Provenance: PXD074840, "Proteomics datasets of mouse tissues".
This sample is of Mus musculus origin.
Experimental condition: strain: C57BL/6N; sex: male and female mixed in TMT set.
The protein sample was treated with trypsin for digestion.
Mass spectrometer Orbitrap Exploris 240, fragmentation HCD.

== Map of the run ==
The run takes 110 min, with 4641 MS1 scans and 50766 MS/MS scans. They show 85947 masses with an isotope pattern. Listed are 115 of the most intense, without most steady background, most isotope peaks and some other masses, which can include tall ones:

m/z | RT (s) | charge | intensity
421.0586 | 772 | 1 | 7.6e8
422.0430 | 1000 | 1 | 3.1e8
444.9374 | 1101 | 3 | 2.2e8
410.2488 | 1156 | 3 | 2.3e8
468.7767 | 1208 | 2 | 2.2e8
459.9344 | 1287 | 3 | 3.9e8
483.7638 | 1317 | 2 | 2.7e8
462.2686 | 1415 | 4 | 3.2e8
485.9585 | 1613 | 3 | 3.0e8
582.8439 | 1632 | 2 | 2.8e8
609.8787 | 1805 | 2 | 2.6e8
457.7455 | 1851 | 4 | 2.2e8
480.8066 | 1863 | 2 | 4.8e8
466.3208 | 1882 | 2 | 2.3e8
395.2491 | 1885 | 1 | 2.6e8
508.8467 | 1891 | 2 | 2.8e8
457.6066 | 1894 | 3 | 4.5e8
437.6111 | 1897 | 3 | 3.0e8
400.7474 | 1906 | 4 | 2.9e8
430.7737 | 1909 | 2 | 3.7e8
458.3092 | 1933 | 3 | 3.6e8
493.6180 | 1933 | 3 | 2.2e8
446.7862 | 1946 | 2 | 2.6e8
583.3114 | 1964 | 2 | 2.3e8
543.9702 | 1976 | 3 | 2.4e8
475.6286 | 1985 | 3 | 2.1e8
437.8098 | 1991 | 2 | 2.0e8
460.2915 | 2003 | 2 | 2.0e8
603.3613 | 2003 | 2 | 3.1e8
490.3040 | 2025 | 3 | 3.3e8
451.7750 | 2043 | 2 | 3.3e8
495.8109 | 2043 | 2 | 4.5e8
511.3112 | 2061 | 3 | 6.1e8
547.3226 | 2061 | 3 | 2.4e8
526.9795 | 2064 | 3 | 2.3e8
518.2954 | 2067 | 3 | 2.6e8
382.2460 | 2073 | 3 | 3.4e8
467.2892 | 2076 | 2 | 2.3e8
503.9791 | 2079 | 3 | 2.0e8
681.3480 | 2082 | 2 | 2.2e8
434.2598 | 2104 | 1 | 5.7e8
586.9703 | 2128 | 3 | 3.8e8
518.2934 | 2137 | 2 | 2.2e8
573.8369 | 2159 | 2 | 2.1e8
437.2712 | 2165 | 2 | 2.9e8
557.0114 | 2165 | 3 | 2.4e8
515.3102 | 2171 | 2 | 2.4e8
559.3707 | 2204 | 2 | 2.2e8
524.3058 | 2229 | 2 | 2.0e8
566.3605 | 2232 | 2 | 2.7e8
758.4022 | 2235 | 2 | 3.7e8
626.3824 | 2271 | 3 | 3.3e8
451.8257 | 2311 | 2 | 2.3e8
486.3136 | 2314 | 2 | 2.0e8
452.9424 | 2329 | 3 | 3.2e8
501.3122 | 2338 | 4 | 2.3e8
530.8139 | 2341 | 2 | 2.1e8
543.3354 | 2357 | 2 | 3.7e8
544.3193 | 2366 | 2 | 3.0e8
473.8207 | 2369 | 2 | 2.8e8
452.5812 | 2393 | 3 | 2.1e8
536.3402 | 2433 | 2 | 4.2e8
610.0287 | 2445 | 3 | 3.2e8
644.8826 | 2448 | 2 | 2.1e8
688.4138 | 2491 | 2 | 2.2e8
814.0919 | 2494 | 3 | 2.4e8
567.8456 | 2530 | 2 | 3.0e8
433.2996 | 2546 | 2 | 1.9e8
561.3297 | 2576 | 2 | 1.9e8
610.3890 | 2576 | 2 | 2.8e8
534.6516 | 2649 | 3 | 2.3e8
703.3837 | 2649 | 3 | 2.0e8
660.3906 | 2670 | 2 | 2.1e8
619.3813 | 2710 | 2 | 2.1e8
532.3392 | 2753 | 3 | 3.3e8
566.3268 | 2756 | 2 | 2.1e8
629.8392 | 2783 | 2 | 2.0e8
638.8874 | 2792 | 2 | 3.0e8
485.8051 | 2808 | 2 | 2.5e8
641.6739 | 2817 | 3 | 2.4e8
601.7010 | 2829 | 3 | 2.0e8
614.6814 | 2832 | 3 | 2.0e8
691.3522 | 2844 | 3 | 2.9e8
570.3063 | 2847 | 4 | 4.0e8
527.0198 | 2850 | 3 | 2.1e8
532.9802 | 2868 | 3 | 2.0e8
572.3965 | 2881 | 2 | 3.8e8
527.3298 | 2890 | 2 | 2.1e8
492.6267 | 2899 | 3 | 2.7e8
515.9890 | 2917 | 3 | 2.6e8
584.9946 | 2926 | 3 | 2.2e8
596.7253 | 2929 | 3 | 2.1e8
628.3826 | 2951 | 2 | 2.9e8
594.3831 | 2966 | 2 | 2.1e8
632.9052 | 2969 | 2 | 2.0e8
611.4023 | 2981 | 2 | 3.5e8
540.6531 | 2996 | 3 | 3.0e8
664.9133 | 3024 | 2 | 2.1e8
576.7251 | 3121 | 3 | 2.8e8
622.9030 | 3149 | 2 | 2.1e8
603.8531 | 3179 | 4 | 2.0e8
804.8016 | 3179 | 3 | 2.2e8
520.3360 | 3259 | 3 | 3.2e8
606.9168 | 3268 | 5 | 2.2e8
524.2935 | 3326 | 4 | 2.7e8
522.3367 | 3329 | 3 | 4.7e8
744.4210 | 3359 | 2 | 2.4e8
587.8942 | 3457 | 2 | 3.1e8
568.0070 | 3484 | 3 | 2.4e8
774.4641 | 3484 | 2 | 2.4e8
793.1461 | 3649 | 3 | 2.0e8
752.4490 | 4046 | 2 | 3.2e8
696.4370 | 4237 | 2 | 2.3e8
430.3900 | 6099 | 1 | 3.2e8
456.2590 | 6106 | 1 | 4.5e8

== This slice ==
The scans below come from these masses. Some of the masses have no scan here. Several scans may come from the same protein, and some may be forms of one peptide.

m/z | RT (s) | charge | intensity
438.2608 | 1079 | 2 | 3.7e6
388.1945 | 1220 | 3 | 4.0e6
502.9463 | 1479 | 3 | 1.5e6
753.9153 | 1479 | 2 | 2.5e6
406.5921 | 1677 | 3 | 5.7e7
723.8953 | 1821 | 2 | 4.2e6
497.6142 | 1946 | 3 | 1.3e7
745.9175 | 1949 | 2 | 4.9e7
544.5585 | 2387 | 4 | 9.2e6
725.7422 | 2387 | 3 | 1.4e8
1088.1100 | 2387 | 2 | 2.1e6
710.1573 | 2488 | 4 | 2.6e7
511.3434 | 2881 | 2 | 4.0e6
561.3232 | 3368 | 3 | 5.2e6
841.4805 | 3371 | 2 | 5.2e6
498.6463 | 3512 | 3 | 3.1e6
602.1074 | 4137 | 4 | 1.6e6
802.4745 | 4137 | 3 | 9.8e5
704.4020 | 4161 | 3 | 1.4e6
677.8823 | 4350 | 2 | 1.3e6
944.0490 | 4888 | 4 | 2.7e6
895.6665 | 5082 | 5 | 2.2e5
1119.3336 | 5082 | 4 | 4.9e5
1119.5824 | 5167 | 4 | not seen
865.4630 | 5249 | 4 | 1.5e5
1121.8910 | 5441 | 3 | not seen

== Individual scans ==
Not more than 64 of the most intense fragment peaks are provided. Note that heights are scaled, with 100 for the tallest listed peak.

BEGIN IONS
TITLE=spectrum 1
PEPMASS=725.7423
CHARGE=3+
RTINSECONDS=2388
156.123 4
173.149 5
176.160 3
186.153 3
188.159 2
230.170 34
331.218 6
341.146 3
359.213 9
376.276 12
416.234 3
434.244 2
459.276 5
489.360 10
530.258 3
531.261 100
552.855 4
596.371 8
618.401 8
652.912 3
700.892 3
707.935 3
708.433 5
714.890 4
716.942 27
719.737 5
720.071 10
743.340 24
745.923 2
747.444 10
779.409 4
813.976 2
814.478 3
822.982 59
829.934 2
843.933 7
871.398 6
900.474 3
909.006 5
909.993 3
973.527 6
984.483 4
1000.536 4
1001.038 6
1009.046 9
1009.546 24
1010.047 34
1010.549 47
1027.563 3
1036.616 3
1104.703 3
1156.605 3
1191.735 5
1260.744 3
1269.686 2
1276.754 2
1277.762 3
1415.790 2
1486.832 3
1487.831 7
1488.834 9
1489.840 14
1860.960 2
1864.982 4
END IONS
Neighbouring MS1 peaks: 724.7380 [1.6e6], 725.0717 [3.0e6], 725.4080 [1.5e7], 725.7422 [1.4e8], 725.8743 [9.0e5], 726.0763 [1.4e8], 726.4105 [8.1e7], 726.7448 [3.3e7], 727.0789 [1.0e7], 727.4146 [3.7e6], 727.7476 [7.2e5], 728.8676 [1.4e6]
Proposed peptide: [TMT6plex]-EGDPDQLSK[TMT6plex]EELK[TMT6plex] - 99%
Fragment assignments: intact tag 230.170; a1 331.218; int(PDQ) 341.146; b1 359.213; y1 376.276; b2 416.234; y2 489.360; b3 531.261; y5(2+) 552.855; y6(2+) 596.371; y3 618.401; y7(2+) 652.912; y8-18(2+) 707.935; y8-17(2+) 708.433; b9(2+) 714.890; y8(2+) 716.942; precursor-18(3+) 719.737; precursor-17(3+) 720.071; b5 743.340; y4 747.444; b10(2+) 779.409; y10-18(2+) 813.976; y10-18(2+)+i 814.478; y10(2+) 822.982; b11(2+) 843.933; b6 871.398; b12(2+) 900.474; y12(2+) 909.006; b7 984.483; y5 1104.703; y6 1191.735

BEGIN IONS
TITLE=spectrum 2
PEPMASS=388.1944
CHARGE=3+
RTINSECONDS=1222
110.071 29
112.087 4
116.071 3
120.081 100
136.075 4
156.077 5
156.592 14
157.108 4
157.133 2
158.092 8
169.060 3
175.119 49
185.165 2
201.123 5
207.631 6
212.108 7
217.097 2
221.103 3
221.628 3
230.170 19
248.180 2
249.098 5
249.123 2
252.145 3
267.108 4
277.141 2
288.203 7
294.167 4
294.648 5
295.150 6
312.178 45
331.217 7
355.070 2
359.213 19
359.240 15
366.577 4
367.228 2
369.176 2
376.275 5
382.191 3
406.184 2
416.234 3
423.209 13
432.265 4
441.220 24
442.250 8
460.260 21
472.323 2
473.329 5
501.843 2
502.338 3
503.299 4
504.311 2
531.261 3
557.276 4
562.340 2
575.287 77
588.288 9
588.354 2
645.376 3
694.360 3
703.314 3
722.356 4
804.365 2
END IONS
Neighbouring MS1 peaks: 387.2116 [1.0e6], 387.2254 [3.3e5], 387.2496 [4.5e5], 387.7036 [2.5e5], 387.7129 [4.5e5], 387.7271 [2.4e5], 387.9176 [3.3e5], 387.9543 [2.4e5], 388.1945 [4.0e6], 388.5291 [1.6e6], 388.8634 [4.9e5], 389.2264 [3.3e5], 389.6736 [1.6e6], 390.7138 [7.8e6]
Proposed peptide: [TMT6plex]-ETDFEHR - 99%
Fragment assignments: imm H 110.071; imm R-17 112.087; imm F 120.081; y2(2+) 156.592; y1-18 157.108; y1-17 158.092; y1 175.119; y3-18(2+) 212.108; intact tag 230.170; int(EH-18) 249.098; int(EH) 267.108; y2-18 294.167; y4(2+) 294.648; y2-17 295.150; y2 312.178; a1 331.217; b1 359.213; precursor-18(3+) 382.191; y3-18 423.209; a2 432.265; y3 441.220; b2-18 442.250; b2 460.260; b3-18 557.276; b3 575.287; y4 588.288; a4 694.360; y5 703.314; b4 722.356; y6 804.365

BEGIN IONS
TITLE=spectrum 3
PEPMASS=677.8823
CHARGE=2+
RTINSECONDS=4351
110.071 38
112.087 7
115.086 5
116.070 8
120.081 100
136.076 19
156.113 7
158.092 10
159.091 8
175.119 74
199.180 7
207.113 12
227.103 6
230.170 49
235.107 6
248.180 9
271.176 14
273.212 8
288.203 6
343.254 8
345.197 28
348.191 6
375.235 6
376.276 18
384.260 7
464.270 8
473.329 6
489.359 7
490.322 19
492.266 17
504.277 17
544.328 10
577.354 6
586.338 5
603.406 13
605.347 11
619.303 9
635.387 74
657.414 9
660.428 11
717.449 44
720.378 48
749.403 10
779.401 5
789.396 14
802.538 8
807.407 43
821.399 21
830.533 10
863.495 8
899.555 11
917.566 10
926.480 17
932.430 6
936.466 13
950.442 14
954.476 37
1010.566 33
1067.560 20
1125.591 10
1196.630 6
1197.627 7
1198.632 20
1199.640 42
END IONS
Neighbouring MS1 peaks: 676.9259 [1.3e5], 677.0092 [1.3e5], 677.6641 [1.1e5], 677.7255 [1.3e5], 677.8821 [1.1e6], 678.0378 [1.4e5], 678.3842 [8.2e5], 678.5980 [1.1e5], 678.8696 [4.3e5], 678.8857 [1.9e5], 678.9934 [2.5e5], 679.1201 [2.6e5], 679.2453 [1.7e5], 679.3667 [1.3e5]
Proposed peptide: [TMT6plex]-DFIDSFLIR - 99%
Fragment assignments: imm R-17 112.087; imm F 120.081; y1-17 158.092; y1 175.119; int(SF-28) 207.113; intact tag 230.170; int(SF) 235.107; y2-17 271.176; y2 288.203; b1 345.197; int(SFL) 348.191; y3-17 384.260; a2 464.270; b2 492.266; a3 577.354; b3 605.347; y5 635.387; b4 720.378; b5-18 789.396; b5 807.407; y7 863.495; a6 926.480; b6-18 936.466; b6 954.476; y8 1010.566; b7 1067.560

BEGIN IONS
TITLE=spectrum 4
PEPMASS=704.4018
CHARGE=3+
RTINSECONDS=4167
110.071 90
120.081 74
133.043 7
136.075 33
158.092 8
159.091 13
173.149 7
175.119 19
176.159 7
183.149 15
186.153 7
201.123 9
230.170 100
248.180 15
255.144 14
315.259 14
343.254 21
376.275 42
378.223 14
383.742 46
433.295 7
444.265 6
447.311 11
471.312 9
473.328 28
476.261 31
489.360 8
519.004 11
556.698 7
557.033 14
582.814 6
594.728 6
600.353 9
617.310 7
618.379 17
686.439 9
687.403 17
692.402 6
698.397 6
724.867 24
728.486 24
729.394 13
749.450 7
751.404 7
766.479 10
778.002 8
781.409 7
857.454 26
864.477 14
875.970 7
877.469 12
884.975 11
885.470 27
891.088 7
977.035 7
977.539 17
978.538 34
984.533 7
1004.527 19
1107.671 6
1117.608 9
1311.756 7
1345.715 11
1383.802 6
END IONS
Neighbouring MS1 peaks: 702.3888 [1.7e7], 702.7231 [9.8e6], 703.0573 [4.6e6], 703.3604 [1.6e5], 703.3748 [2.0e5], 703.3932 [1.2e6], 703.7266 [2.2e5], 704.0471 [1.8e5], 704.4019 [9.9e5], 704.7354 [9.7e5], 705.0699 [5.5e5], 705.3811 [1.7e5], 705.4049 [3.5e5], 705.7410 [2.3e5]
Proposed peptide: [TMT6plex]-IQEEAGFLIDSFRK[TMT6plex] - 99%
Fragment assignments: imm F 120.081; intact tag 230.170; a1 315.259; b1 343.254; y1 376.275; y4(2+) 383.742; b2 471.312; b3 600.353; precursor-18(3+) 698.397; b4 729.394; y4-17 749.450; y4 766.479; b6 857.454; y5-17 864.477; y13-18(2+) 875.970; y13(2+) 884.975; b7 1004.527; y7 1107.671; b8 1117.608; y9 1311.756; b10 1345.715

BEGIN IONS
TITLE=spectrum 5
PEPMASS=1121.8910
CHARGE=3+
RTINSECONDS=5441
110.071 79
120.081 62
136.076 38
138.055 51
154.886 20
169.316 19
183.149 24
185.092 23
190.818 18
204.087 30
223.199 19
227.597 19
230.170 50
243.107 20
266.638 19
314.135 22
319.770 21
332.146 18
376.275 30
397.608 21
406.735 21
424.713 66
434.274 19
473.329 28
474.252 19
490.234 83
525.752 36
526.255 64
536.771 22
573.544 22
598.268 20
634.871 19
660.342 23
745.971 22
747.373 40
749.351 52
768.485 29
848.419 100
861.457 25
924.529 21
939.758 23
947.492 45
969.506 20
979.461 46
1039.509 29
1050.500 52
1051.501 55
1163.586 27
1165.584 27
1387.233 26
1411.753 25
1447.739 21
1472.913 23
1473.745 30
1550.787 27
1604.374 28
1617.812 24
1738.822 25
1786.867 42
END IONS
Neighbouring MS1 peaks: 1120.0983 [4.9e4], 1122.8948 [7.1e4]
Proposed peptide: [TMT6plex]-MGMEAVMALLEATPDTPAC[Carbamidomethyl]VVSLSGNQSVR - 90%
Fragment assignments: intact tag 230.170; int(TPD) 314.135; y9(2+) 474.252; y6 660.342; y7 747.373; b5 749.351; b6 848.419; y9 947.492; b7 979.461; b8 1050.500; b8+i 1051.501; b9 1163.586; y14 1473.745; y17 1786.867

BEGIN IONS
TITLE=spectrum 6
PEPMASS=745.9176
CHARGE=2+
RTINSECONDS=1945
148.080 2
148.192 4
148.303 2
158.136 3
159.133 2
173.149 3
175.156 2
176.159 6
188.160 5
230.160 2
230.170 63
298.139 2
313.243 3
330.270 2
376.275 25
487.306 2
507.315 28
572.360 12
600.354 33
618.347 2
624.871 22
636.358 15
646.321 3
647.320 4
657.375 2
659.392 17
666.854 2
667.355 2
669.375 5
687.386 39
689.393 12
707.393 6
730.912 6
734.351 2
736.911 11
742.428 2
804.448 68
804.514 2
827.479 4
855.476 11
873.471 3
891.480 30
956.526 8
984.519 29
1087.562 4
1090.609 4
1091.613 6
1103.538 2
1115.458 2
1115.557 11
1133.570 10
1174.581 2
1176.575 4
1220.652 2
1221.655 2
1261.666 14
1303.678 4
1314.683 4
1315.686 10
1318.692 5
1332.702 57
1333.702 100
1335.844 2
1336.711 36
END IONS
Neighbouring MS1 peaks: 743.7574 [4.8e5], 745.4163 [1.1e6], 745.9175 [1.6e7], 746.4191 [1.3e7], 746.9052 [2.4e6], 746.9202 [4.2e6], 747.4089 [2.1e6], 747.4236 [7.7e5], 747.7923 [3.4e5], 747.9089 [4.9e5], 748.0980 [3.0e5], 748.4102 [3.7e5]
Proposed peptide: [Acetyl]-AEK[TMT6plex]SPAEMK[TMT6plex] - 99%
Fragment assignments: intact tag 230.170; int(PAE) 298.139; y1 376.275; int(EK[TMT6plex]) 487.306; y2 507.315; a3 572.360; b3 600.354; y3-18 618.347; y7(2+) 624.871; y3 636.358; a4 659.392; b4-18 669.375; b4 687.386; y8(2+) 689.393; y4 707.393; precursor-18(2+) 736.911; y5 804.448; a6 827.479; b6 855.476; y6-18 873.471; y6 891.480; a7 956.526; b7 984.519; a8 1087.562; b8 1115.557

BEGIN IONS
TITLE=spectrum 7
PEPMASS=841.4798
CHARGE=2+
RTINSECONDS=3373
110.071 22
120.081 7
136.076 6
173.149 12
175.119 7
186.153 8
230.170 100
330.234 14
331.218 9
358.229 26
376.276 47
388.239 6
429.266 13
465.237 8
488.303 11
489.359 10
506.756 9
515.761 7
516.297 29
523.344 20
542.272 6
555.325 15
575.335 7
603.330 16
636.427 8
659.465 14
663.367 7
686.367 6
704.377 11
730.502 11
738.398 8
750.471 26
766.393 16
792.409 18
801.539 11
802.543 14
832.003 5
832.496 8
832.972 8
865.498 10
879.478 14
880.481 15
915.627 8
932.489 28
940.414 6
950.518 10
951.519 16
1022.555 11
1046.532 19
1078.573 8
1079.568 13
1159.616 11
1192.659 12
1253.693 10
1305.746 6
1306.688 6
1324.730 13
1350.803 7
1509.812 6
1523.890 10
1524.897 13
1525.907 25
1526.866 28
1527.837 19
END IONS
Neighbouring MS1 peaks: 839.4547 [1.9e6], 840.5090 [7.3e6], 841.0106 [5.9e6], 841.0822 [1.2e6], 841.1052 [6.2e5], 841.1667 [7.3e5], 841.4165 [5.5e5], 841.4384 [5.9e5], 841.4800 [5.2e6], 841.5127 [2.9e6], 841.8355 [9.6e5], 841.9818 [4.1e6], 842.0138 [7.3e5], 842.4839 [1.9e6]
Proposed peptide: [TMT6plex]-QASSTLDNLFK[TMT6plex] - 99%
Fragment assignments: imm F 120.081; intact tag 230.170; a1 330.234; b1 358.229; y1 376.276; b2 429.266; a3 488.303; b3 516.297; y2 523.344; a4 575.335; b4 603.330; y3 636.427; b5-18 686.367; b5 704.377; y4 750.471; precursor-17(2+) 832.972; y5 865.498; b7 932.489; b8 1046.532; b9 1159.616; y9 1253.693; b10 1306.688; y10 1324.730
Probable second peptide in the scan: [TMT6plex]-TGQSYLAAGLLK[TMT6plex], 2+, precursor 840.51. Ions: b2 388.239; y2 489.359; y4 659.465; y5 730.502; b5 766.393; y6 801.539; b6 879.478; b7 950.518; b9 1078.573

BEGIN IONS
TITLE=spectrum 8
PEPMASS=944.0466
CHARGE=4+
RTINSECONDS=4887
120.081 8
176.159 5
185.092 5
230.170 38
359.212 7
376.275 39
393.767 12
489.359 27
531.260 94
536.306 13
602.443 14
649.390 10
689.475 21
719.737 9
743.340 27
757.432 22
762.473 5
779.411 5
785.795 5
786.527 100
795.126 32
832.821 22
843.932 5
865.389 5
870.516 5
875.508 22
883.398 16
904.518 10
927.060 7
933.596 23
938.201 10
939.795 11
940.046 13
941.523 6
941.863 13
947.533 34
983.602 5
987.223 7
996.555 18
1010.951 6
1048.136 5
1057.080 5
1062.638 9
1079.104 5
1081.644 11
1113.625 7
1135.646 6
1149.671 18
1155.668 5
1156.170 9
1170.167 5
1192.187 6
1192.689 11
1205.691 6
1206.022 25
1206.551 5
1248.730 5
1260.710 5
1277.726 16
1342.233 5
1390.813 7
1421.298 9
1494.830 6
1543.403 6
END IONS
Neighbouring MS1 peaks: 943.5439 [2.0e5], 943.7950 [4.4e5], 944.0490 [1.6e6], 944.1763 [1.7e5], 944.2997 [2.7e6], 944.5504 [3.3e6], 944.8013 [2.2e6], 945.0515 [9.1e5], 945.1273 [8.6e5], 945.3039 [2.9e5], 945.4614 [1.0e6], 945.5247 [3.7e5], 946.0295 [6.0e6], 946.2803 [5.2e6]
Relative to scan 1, the neutral mass is about 1597.95 Da heavier. The peaks in common include scan 1's b1, b3, b5, b10(2+), b11(2+), y1 and y2.
Proposed peptide: [TMT6plex]-EGDPDQLSK[TMT6plex]EELK[TMT6plex]LLIQSEFPSLLK[TMT6plex] - 99%
Fragment assignments: imm F 120.081; int(PS) 185.092; intact tag 230.170; b1 359.212; y1 376.275; y5(2+) 393.767; y2 489.359; b3 531.260; y3 602.443; y4 689.475; b13(3+) 719.737; b5 743.340; b14(3+) 757.432; b10(2+) 779.411; y5 786.527; b15(3+) 795.126; b16(3+) 832.821; b11(2+) 843.932; b17(3+) 875.508; b18(3+) 904.518; y6 933.596; precursor-17(4+) 939.795; precursor-17(4+)+i 940.046; b19(3+) 947.533; b20(3+) 996.555; y20(3+) 1010.951; y7 1062.638; b13(2+) 1079.104; y22(3+) 1081.644; b14(2+) 1135.646; y8 1149.671; b15(2+) 1192.187; b15(2+)+i 1192.689; b16(2+) 1248.730; y9-17 1260.710; y9 1277.726; y10 1390.813

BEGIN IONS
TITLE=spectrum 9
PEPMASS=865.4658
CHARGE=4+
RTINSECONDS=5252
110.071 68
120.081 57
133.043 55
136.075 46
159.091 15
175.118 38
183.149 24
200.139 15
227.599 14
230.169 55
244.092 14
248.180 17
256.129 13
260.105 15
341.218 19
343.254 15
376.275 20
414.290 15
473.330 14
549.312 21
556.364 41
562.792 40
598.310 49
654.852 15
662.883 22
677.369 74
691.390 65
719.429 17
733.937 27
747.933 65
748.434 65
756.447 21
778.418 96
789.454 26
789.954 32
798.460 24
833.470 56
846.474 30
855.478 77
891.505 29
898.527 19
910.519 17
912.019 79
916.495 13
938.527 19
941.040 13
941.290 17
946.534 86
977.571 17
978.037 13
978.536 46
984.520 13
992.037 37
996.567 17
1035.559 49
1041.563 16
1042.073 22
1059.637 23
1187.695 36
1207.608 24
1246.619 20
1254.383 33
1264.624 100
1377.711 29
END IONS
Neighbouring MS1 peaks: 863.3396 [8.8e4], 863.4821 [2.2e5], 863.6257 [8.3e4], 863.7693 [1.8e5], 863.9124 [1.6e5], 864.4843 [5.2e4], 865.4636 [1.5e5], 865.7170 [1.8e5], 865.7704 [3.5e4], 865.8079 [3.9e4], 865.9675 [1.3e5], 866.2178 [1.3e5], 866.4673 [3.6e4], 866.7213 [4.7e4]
Proposed peptide: [TMT6plex]-LAAAYNLLQHGITNLC[Carbamidomethyl]VIGGDGSLTGANIFR - 99%
Fragment assignments: imm H 110.071; imm F 120.081; imm C(cam) 133.043; imm Y 136.075; y1 175.118; intact tag 230.169; int(C[Carbamidomethyl]V) 260.105; int(NLL) 341.218; b1 343.254; b2 414.290; y4 549.312; b4 556.364; b10(2+) 662.883; y6 677.369; b11(2+) 691.390; b5 719.429; b12(2+) 747.933; b12(2+)+i 748.434; y7 778.418; b13-18(2+) 789.454; b13-18(2+)+i 789.954; b13(2+) 798.460; b6 833.470; b14-18(2+) 846.474; b14(2+) 855.478; y8 891.505; b15(2+) 912.019; y9 978.536; b16(2+) 992.037; y10 1035.559; b17(2+) 1041.563; b17(2+)+i 1042.073; b8 1059.637; b9 1187.695; y12 1207.608; y13-18 1246.619; y13 1264.624; y14 1377.711

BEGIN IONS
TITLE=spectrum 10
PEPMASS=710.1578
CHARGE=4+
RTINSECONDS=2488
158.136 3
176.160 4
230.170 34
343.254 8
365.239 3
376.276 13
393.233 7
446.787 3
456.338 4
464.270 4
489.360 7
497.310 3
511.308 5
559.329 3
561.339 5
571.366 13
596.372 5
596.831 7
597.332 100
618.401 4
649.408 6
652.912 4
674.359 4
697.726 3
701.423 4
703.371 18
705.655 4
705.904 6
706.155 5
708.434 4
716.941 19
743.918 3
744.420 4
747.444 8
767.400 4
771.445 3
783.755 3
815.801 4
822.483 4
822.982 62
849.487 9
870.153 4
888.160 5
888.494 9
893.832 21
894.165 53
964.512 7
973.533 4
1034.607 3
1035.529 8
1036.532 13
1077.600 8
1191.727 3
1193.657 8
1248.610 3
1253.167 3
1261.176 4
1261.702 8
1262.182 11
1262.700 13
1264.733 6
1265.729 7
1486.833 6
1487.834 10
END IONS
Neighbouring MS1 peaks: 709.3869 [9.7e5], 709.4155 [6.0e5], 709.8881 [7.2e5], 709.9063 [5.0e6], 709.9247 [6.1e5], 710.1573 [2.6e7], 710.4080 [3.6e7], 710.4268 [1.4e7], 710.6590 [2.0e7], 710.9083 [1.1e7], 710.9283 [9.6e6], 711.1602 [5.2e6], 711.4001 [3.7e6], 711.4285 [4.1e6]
Relative to scan 1, the neutral mass is about 662.40 Da heavier. Recurring here: that scan's y2, y3, y4, y6, y6(2+), y7(2+), y8(2+) and y10(2+). Shifted by that mass: that scan's b3 to 1193.657 (b7 here).
Proposed peptide: [TMT6plex]-YAAK[TMT6plex]EGDPDQLSK[TMT6plex]EELK[TMT6plex] - 99%
Fragment assignments: intact tag 230.170; a1 365.239; y1 376.276; b1 393.233; b4(2+) 446.787; b2 464.270; y2 489.360; b5(2+) 511.308; y6(2+) 596.372; b7(2+) 597.332; y3 618.401; y7(2+) 652.912; b13(3+) 697.726; b9(2+) 703.371; precursor-18(4+) 705.655; precursor-17(4+) 705.904; precursor-17(4+)+i 706.155; y8-17(2+) 708.434; y8(2+) 716.941; y4 747.444; b10(2+) 767.400; b15(3+) 783.755; y16(3+) 815.801; y10(2+) 822.982; y13(2+) 973.533; y6 1191.727; b7 1193.657
Probable second peptide in the scan: [TMT6plex]-LIDAETTAK[TMT6plex], 2+, precursor 710.43. Ions: b2 456.338; b3 571.366; y4 649.408; b5 771.445; y6 849.487; y7 964.512; y8 1077.600

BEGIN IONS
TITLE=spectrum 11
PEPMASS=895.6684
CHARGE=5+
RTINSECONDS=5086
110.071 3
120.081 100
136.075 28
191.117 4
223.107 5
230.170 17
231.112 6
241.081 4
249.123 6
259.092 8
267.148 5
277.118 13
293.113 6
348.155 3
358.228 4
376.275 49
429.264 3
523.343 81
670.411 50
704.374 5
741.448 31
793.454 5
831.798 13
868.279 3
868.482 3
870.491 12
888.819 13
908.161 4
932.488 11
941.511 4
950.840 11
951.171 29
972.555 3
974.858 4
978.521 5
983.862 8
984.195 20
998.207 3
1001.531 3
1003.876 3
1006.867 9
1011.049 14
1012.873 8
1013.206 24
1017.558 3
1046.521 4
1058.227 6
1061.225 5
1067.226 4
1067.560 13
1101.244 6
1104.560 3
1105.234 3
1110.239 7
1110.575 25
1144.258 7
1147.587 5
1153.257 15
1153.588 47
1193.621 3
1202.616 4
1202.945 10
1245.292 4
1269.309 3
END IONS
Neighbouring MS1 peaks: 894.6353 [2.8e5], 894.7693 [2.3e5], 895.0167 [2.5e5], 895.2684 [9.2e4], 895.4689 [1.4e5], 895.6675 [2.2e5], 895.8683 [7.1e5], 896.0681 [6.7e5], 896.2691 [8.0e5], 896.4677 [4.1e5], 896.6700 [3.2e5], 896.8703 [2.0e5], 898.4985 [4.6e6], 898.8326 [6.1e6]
Compared with scan 7, this peptide measures about 2792.36 Da heavier. The peaks in common include scan 7's b1, b2, b5, b7, b8, y1 and y2.
Proposed peptide: [TMT6plex]-QASSTLDNLFK[TMT6plex]ELDK[TMT6plex]NGDGEVSYEEFEAFFK[TMT6plex] - 99%
Fragment assignments: imm F 120.081; imm Y 136.075; intact tag 230.170; int(EE-18) 241.081; int(EF-28) 249.123; int(EE) 259.092; int(EF) 277.118; int(YE) 293.113; int(FEA) 348.155; b1 358.228; y1 376.275; b2 429.264; y2 523.343; y3 670.411; b5 704.374; y4 741.448; b15(3+) 793.454; y5 870.491; b18(3+) 888.819; b7 932.488; b20(3+) 950.840; b20(3+)+i 951.171; b21(3+) 983.862; b21(3+)+i 984.195; b14(2+) 1011.049; b22(3+) 1012.873; b22(3+)+i 1013.206; y6 1017.558; b8 1046.521; b23(3+) 1067.226; b23(3+)+i 1067.560; b24(3+) 1110.239; b24(3+)+i 1110.575; b25(3+) 1153.257; b25(3+)+i 1153.588; b27(3+) 1245.292

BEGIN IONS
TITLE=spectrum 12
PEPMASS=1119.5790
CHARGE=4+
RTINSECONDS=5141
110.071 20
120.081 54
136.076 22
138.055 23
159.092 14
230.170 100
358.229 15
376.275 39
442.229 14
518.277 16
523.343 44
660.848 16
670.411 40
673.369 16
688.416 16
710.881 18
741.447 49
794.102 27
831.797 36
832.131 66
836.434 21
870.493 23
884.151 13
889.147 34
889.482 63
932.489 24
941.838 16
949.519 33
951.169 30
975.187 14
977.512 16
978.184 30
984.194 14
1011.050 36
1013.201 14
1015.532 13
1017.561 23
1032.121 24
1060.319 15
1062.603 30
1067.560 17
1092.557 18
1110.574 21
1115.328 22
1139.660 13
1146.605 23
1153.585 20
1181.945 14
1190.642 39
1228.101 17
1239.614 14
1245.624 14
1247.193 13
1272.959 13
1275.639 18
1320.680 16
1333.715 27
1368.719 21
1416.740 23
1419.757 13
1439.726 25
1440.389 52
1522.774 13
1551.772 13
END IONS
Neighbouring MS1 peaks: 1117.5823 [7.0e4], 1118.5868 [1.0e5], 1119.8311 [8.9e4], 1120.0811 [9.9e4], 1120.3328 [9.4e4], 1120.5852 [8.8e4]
Against scan 11, the neutral mass is about 0.98 Da heavier. The peaks in common include scan 11's b7, b14(2+), y1, y2, y3, y4, y5 and y6. Shifted by that mass, divided by the ion's charge: that scan's b18(3+) to 889.147, b20(3+) to 951.169, b21(3+) to 984.194, b22(3+) to 1013.201, b23(3+) to 1067.560.
Proposed peptide: [TMT6plex]-QASSTLDNLFK[TMT6plex]ELDK[TMT6plex]N[Deamidated]GDGEVSYEEFEAFFK[TMT6plex] - 95%
Fragment assignments: imm F 120.081; imm Y 136.076; intact tag 230.170; b1 358.229; y1 376.275; y2 523.343; y3 670.411; y4 741.447; b16(3+) 831.797; b16(3+)+i 832.131; y5 870.493; b18(3+) 889.147; b18(3+)+i 889.482; b7 932.489; b20(3+) 951.169; b21(3+) 984.194; b14(2+) 1011.050; b22(3+) 1013.201; y6 1017.561; b23(3+) 1067.560; b24(3+) 1110.574; precursor-17(4+) 1115.328; y7 1146.605; b25(3+) 1153.585; y24(3+) 1181.945; y17(2+) 1228.101; b27(3+) 1245.624; b16(2+) 1247.193; y8 1275.639; y28(3+) 1320.680

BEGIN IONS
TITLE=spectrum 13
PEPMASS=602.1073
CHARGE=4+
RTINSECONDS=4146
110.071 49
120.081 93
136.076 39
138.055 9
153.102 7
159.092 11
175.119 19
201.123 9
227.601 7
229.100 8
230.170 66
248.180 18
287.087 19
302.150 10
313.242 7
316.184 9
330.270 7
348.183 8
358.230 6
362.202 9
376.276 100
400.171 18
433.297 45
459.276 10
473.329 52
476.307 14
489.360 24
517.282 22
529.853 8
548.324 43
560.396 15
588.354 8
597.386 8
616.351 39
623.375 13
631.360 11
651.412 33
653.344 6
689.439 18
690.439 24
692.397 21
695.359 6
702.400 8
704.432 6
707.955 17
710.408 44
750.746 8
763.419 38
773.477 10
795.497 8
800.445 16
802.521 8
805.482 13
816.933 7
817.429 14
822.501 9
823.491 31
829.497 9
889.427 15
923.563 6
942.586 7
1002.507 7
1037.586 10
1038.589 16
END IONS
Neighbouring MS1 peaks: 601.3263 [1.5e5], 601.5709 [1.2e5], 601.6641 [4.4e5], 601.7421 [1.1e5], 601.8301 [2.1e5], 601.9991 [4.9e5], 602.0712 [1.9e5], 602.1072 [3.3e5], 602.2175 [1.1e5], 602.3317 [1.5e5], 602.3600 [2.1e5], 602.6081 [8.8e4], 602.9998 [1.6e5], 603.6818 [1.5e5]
Proposed peptide: [TMT6plex]-GTEVFPMLGSVLK[TMT6plex]DPK[TMT6plex] - 99%
Fragment assignments: imm F 120.081; intact tag 230.170; y1 376.276; y2 473.329; b3 517.282; y5(2+) 529.853; y3 588.354; b4 616.351; y8(2+) 651.412; y9(2+) 707.955; b5 763.419; y10(2+) 773.477

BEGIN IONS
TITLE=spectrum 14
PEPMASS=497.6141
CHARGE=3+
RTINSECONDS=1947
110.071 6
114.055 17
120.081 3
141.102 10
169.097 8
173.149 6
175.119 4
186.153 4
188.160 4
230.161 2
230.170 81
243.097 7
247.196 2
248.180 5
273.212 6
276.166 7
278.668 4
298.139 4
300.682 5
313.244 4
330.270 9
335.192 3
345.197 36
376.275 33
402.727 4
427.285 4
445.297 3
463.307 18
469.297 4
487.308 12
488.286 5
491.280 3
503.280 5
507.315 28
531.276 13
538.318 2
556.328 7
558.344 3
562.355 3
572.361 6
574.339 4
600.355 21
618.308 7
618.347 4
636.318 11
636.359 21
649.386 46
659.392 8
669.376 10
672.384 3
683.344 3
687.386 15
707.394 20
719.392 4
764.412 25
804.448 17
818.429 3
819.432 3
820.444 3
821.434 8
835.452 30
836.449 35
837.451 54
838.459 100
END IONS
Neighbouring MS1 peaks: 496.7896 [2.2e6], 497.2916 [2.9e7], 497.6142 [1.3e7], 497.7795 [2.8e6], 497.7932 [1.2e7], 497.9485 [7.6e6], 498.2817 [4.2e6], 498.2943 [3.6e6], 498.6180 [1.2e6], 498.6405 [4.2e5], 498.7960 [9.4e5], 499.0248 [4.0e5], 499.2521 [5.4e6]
Same neutral mass as scan 6, at another charge and at about the same time. Recurring here: scan 6's b3, b4, y1, y2, y3, y4 and y5.
Proposed peptide: [Acetyl]-AEK[TMT6plex]SPAEMK[TMT6plex] - 99%
Fragment assignments: b1 114.055; int(PA-28) 141.102; int(PA) 169.097; intact tag 230.170; b2 243.097; int(PAE) 298.139; b3(2+) 300.682; b4-18(2+) 335.192; y4-18(2+) 345.197; y1 376.275; y5(2+) 402.727; int(K[TMT6plex]S-18) 427.285; int(K[TMT6plex]S) 445.297; int(EK[TMT6plex]-18) 469.297; int(EK[TMT6plex]) 487.308; y2 507.315; int(EK[TMT6plex]S-18) 556.328; a3 572.361; int(EK[TMT6plex]S) 574.339; b3 600.355; y3-18 618.347; y3 636.359; a4 659.392; b4-18 669.376; b4 687.386; y4 707.394; y5 804.448

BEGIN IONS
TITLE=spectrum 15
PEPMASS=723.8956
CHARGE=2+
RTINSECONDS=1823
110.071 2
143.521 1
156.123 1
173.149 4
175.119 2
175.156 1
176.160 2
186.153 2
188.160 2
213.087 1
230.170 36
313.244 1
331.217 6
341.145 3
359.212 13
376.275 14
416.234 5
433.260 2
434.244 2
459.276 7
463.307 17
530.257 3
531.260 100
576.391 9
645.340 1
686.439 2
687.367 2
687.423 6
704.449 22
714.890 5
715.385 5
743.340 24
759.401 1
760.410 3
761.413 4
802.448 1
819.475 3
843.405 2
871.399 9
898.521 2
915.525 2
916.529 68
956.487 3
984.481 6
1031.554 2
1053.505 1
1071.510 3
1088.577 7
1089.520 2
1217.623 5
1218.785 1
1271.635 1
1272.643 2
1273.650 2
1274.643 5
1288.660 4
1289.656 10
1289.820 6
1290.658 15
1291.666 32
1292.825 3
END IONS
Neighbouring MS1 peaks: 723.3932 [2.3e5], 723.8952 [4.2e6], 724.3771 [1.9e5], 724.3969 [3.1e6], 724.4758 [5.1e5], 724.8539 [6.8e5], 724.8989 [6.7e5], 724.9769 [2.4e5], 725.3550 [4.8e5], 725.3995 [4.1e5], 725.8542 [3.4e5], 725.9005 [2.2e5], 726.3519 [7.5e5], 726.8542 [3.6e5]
Compared with scan 1, the neutral mass is about 728.43 Da lighter. The peaks in common include scan 1's b1, b2, b3, b5, b6, b7 and y1. Shifted by that mass: scan 1's y6 to 463.307 (y2 here).
Proposed peptide: [TMT6plex]-EGDPDQLSK[TMT6plex] - 99%
Fragment assignments: int(DP) 213.087; intact tag 230.170; a1 331.217; int(PDQ) 341.145; b1 359.212; y1 376.275; b2 416.234; y2 463.307; b3 531.260; y3 576.391; y4-18 686.439; y4-17 687.423; y4 704.449; precursor-18(2+) 714.890; precursor-17(2+) 715.385; b5 743.340; y5-17 802.448; y5 819.475; a6 843.405; b6 871.399; y6-18 898.521; y6 916.529; a7 956.487; b7 984.481; y7 1031.554; b8-18 1053.505; b8 1071.510; y8 1088.577

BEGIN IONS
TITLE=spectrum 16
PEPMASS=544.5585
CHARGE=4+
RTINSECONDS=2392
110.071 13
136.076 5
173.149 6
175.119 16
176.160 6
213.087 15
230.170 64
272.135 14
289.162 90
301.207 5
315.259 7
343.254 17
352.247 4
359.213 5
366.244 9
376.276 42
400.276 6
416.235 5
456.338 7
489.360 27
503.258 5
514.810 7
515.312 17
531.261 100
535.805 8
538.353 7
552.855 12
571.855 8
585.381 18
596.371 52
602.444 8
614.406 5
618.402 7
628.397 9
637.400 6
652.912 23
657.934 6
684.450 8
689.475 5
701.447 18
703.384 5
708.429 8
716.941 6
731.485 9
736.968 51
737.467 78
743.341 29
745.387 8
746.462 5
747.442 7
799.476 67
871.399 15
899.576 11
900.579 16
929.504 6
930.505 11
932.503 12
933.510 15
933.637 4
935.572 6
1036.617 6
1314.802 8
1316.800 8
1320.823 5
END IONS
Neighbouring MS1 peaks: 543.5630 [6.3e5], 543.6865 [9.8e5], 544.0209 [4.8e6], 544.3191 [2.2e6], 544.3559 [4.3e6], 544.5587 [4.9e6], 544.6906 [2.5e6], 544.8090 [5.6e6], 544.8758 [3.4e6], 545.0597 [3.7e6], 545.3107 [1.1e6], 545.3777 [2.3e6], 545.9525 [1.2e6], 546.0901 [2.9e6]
Same neutral mass as scan 1, in a different charge state and at about the same time. The peaks in common include scan 1's y1, y2, y3, y4, y5(2+), y6(2+), y7(2+) and y8(2+).
Proposed peptide: [TMT6plex]-EGDPDQLSK[TMT6plex]EELK[TMT6plex] - 99%
Fragment assignments: intact tag 230.170; b1 359.213; y1 376.276; b2 416.235; y2 489.360; b3 531.261; y5(2+) 552.855; y6(2+) 596.371; y3 618.402; y7(2+) 652.912; int(SK[TMT6plex]EE) 703.384; y8-17(2+) 708.429; y8(2+) 716.941; b5 743.341; y4 747.442; b6 871.399
Probable second peptide in the scan: [TMT6plex]-LLEVDNR, 2+, precursor 544.32. Ions: y1 175.119; y2 289.162; b2 456.338; y4 503.258; b3 585.381; b4 684.450; y6 745.387; b5 799.476

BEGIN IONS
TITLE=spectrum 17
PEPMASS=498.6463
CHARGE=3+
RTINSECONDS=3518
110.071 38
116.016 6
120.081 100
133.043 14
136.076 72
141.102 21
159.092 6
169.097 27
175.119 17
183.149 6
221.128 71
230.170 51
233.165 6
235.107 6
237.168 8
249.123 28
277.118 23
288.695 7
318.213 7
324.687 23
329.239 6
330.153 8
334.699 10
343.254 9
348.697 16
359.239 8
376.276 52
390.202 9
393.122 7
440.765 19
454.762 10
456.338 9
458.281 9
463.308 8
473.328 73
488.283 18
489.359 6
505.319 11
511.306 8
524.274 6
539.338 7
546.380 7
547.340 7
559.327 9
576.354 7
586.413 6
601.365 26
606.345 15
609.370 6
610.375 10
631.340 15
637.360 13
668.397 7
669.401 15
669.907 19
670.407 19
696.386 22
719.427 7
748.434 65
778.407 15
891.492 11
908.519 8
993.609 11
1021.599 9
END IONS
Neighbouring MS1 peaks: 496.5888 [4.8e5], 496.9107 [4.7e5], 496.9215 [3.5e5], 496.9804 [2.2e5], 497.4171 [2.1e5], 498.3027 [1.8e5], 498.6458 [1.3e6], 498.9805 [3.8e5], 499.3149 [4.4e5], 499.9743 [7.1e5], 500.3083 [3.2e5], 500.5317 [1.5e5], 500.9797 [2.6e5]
Proposed peptide: [TMT6plex]-FRDFLLPK[TMT6plex] - 98%
Fragment assignments: imm F 120.081; intact tag 230.170; y2(2+) 237.168; b3(2+) 324.687; y1 376.276; b5(2+) 454.762; y2 473.328; b6(2+) 511.306; y3 586.413; b3-17 631.340; b4-17 778.407; b5-17 891.492; b5 908.519; a6 993.609; b6 1021.599

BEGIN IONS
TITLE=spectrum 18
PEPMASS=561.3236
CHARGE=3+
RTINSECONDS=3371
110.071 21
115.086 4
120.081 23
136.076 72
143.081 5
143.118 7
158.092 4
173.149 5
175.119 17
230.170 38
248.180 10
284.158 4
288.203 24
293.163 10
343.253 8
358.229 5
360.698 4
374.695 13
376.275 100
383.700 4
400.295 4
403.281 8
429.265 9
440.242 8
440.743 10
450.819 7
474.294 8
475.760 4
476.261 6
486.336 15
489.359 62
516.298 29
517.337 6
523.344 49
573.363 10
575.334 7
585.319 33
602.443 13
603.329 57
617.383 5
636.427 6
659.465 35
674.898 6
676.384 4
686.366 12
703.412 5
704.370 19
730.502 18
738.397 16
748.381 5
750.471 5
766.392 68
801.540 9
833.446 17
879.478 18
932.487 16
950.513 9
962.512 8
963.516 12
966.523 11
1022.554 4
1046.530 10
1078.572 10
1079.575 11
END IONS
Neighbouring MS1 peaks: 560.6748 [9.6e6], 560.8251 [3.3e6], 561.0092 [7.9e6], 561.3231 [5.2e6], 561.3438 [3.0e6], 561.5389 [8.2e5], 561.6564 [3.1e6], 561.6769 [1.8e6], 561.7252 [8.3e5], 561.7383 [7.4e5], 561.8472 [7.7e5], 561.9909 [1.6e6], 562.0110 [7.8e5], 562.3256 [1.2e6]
The same neutral mass as scan 7, at another charge and at about the same time. Shared peaks include that scan's b3, b4, b7, b8, y1, y2, y3 and y4.
Proposed peptide: [TMT6plex]-QASSTLDNLFK[TMT6plex] - 99%
Fragment assignments: imm F 120.081; intact tag 230.170; b1 358.229; y1 376.275; b2 429.265; b3 516.298; y2 523.344; a4 575.334; b4-18 585.319; b4 603.329; y3 636.427; b5-18 686.366; y4 750.471; b7 932.487; b8 1046.530
Probable second peptide in the scan: [TMT6plex]-TGQSYLAAGLLK[TMT6plex], 3+, precursor 560.67. Ions: y2 489.359; y3 602.443; y4 659.465; y5 730.502; b5 766.392; y6 801.540; b6 879.478; b7 950.513; b9 1078.572

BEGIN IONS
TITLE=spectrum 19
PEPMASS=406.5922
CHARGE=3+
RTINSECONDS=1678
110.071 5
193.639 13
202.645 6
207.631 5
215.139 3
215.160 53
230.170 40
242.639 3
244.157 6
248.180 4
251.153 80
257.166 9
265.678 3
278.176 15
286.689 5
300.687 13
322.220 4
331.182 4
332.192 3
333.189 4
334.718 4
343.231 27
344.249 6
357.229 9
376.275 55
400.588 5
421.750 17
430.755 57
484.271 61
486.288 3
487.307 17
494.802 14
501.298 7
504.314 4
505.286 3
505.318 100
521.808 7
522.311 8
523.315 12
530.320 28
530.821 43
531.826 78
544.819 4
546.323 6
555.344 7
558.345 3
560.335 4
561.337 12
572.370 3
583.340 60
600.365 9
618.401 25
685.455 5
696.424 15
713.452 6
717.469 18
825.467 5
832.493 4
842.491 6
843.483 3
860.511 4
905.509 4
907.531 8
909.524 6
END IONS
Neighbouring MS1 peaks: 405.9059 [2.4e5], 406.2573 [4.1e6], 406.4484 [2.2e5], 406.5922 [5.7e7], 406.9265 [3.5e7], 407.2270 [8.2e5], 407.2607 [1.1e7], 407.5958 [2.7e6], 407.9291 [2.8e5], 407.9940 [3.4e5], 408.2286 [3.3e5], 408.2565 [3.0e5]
Proposed peptide: GK[TMT6plex]GQIEK[TMT6plex] - 70%
Fragment assignments: intact tag 230.170; y2-18(2+) 244.157; b4(2+) 300.687; b5(2+) 357.229; y1 376.275; precursor-18(3+) 400.588; b6(2+) 421.750; y2-18 487.307; y2 505.318; a4 572.370; b4-17 583.340; b4 600.365; y3 618.401; a5 685.455; b5-17 696.424; b5 713.452; b6-17 825.467; b6 842.491

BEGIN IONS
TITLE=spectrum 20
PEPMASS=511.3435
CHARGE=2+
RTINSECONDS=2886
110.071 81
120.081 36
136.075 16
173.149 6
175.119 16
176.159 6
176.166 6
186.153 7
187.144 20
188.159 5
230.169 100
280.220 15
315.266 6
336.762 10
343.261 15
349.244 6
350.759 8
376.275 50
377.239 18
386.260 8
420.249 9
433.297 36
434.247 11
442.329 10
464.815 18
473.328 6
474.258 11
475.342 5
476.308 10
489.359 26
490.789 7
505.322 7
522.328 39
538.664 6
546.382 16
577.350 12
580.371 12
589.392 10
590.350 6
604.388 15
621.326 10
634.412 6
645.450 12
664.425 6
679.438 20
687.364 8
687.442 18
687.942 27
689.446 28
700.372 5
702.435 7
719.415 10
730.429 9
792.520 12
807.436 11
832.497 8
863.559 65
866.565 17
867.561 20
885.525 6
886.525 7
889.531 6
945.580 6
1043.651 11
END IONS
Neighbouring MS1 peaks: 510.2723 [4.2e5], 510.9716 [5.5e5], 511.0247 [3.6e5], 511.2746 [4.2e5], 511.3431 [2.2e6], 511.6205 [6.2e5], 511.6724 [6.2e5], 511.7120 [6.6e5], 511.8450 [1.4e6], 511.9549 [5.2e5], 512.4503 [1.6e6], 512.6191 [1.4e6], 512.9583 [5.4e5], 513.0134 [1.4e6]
Proposed peptide: unidentified

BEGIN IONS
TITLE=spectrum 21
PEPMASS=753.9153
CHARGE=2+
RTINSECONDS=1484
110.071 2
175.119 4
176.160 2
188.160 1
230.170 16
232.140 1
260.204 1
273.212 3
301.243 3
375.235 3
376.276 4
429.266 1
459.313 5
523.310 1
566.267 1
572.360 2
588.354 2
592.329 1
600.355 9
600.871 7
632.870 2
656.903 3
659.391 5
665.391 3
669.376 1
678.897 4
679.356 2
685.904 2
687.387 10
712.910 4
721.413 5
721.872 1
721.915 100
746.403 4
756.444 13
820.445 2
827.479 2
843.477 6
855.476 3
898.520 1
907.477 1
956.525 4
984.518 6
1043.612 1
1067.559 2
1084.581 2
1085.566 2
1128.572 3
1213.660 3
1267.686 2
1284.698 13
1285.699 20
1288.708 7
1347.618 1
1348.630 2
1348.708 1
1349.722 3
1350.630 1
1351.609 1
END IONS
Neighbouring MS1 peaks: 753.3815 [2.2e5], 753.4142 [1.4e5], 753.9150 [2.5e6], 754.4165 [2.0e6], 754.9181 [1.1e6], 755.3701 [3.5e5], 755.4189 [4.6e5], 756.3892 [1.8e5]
Relative to scan 6, this peptide measures about 16.00 Da heavier. The peaks in common include scan 6's b3, b4, b6, b7 and y1. Moved by the same mass, divided by the ion's charge: scan 6's y2 to 523.310, y5 to 820.445, y6 to 907.477, y7(2+) to 632.870.
Proposed peptide: [Acetyl]-AEK[TMT6plex]SPAEM[Oxidation]K[TMT6plex] - 90%
Fragment assignments: intact tag 230.170; y1 376.276; y2-64 459.313; y2 523.310; a3 572.360; y3-64 588.354; b3 600.355; y7-64(2+) 600.871; y7(2+) 632.870; a4 659.391; b4-18 669.376; b4 687.387; precursor-64(2+) 721.915; y5-64 756.444; y5 820.445; a6 827.479; y6-64 843.477; b6 855.476; y6 907.477; a7 956.525; b7 984.518; b8-64 1067.559

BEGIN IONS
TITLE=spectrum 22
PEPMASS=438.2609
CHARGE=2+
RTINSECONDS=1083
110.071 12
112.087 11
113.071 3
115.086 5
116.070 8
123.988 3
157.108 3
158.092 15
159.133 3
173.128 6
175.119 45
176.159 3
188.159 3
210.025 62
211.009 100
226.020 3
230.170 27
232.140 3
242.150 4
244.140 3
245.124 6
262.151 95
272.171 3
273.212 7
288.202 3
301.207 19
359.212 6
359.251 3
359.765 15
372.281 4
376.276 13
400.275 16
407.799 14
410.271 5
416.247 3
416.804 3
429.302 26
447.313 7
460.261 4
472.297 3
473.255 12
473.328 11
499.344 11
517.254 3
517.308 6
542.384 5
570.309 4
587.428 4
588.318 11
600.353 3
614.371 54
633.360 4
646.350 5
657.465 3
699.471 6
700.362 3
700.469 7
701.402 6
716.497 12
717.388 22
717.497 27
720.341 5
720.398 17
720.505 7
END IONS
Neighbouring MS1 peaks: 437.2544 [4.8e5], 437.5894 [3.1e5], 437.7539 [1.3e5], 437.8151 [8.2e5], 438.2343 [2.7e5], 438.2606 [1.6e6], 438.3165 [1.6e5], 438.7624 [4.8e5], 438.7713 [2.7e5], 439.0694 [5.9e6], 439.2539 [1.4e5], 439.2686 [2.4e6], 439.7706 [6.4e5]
Proposed peptide: no confident match

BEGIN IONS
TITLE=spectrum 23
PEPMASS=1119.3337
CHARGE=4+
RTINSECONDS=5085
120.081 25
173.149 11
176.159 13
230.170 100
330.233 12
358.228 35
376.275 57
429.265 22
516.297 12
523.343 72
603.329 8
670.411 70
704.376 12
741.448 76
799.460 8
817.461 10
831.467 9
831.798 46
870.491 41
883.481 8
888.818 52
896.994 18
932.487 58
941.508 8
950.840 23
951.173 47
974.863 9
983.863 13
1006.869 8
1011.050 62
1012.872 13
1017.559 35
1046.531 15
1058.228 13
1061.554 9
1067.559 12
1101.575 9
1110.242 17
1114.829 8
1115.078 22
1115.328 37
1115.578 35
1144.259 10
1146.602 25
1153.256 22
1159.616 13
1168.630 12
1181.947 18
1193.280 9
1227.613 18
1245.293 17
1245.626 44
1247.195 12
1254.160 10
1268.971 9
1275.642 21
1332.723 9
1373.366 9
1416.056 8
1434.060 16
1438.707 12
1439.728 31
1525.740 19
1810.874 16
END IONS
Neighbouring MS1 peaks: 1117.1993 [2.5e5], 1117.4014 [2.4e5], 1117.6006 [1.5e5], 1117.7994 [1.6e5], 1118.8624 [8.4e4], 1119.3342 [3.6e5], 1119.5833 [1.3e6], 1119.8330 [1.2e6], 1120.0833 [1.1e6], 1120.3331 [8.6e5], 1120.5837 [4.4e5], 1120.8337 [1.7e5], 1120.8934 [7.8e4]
The same neutral mass as scan 11, at another charge and at about the same time. Shared peaks include scan 11's b25(3+), b27(3+), y1, y2, y3, y4, y5 and y6.
Proposed peptide: [TMT6plex]-QASSTLDNLFK[TMT6plex]ELDK[TMT6plex]NGDGEVSYEEFEAFFK[TMT6plex] - 99%
Fragment assignments: imm F 120.081; intact tag 230.170; a1 330.233; b1 358.228; y1 376.275; b2 429.265; b3 516.297; y2 523.343; b4 603.329; y3 670.411; b5 704.376; y4 741.448; b6 817.461; b16(3+) 831.467; y5 870.491; b18(3+) 888.818; b12(2+) 896.994; b7 932.487; b20(3+) 950.840; b20(3+)+i 951.173; b21(3+) 983.863; b14(2+) 1011.050; b22(3+) 1012.872; y6 1017.559; b8 1046.531; b24(3+) 1110.242; precursor-18(4+) 1114.829; precursor-17(4+) 1115.078; precursor-17(4+)+i 1115.328; precursor-17(4+)+2i 1115.578; y7 1146.602; b25(3+) 1153.256; b9 1159.616; y17(2+) 1227.613; b27(3+) 1245.293; b27(3+)+i 1245.626; b28(3+) 1268.971; y8 1275.642; b18(2+) 1332.723; y9 1438.707; y10 1525.740; y13 1810.874

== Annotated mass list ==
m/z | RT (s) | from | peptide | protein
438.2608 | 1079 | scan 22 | unknown | -
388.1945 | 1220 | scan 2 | [TMT6plex]-ETDFEHR | Pfkl
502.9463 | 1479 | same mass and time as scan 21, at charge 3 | [Acetyl]-AEK[TMT6plex]SPAEM[Oxidation]K[TMT6plex] | S100g
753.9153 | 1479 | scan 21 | [Acetyl]-AEK[TMT6plex]SPAEM[Oxidation]K[TMT6plex] | S100g
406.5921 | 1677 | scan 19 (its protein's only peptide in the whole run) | GK[TMT6plex]GQIEK[TMT6plex] (uncertain) | Pawr, if the peptide is right (rests on one peptide)
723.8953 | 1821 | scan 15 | [TMT6plex]-EGDPDQLSK[TMT6plex] | S100g
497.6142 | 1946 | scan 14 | [Acetyl]-AEK[TMT6plex]SPAEMK[TMT6plex] | S100g
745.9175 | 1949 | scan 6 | [Acetyl]-AEK[TMT6plex]SPAEMK[TMT6plex] | S100g
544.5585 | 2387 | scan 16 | [TMT6plex]-EGDPDQLSK[TMT6plex]EELK[TMT6plex] | S100g
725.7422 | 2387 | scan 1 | [TMT6plex]-EGDPDQLSK[TMT6plex]EELK[TMT6plex] | S100g
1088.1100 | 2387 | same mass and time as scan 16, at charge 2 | [TMT6plex]-EGDPDQLSK[TMT6plex]EELK[TMT6plex] | S100g
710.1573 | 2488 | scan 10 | [TMT6plex]-YAAK[TMT6plex]EGDPDQLSK[TMT6plex]EELK[TMT6plex] | S100g
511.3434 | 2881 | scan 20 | unknown | -
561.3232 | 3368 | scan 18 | [TMT6plex]-QASSTLDNLFK[TMT6plex] | a variant or close relative of S100g
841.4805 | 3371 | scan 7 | [TMT6plex]-QASSTLDNLFK[TMT6plex] | a variant or close relative of S100g
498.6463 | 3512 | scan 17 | [TMT6plex]-FRDFLLPK[TMT6plex] | Cyp2a5 (or a close relative)
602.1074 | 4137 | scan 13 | [TMT6plex]-GTEVFPMLGSVLK[TMT6plex]DPK[TMT6plex] | Cyp2a5 (or a close relative)
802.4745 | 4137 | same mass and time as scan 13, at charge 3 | [TMT6plex]-GTEVFPMLGSVLK[TMT6plex]DPK[TMT6plex] | Cyp2a5 (or a close relative)
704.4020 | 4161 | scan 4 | [TMT6plex]-IQEEAGFLIDSFRK[TMT6plex] | Cyp2a5 (or a close relative)
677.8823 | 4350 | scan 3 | [TMT6plex]-DFIDSFLIR | Cyp2a5 (or a close relative)
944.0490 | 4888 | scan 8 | [TMT6plex]-EGDPDQLSK[TMT6plex]EELK[TMT6plex]LLIQSEFPSLLK[TMT6plex] | S100g
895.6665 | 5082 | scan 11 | [TMT6plex]-QASSTLDNLFK[TMT6plex]ELDK[TMT6plex]NGDGEVSYEEFEAFFK[TMT6plex] | a variant or close relative of S100g
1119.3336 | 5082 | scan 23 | [TMT6plex]-QASSTLDNLFK[TMT6plex]ELDK[TMT6plex]NGDGEVSYEEFEAFFK[TMT6plex] | a variant or close relative of S100g
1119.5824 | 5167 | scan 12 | [TMT6plex]-QASSTLDNLFK[TMT6plex]ELDK[TMT6plex]N[Deamidated]GDGEVSYEEFEAFFK[TMT6plex] | a variant or close relative of S100g
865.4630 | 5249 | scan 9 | [TMT6plex]-LAAAYNLLQHGITNLC[Carbamidomethyl]VIGGDGSLTGANIFR | Pfkl
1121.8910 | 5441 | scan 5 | [TMT6plex]-MGMEAVMALLEATPDTPAC[Carbamidomethyl]VVSLSGNQSVR | Pfkl

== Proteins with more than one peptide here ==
- Scans 1, 6, 7, 8, 10, 11, 12, 14, 15, 16, 18, 21 and 23: 7 peptides of Protein S100-G (S100g, P97816) or of its close relatives.
- Scans 2, 5 and 9: 3 peptides of ATP-dependent 6-phosphofructokinase, liver type (Pfkl, P12382). These scans cover residues 99-129, 316-345 and 728-734 of its 780 residues.
- Scans 3, 4, 13 and 17: 4 peptides of Cytochrome P450 2A5 (Cyp2a5, P20852). These scans cover residues 149-162, 266-274 and 380-403 of its 494 residues. Each could also come from a close relative.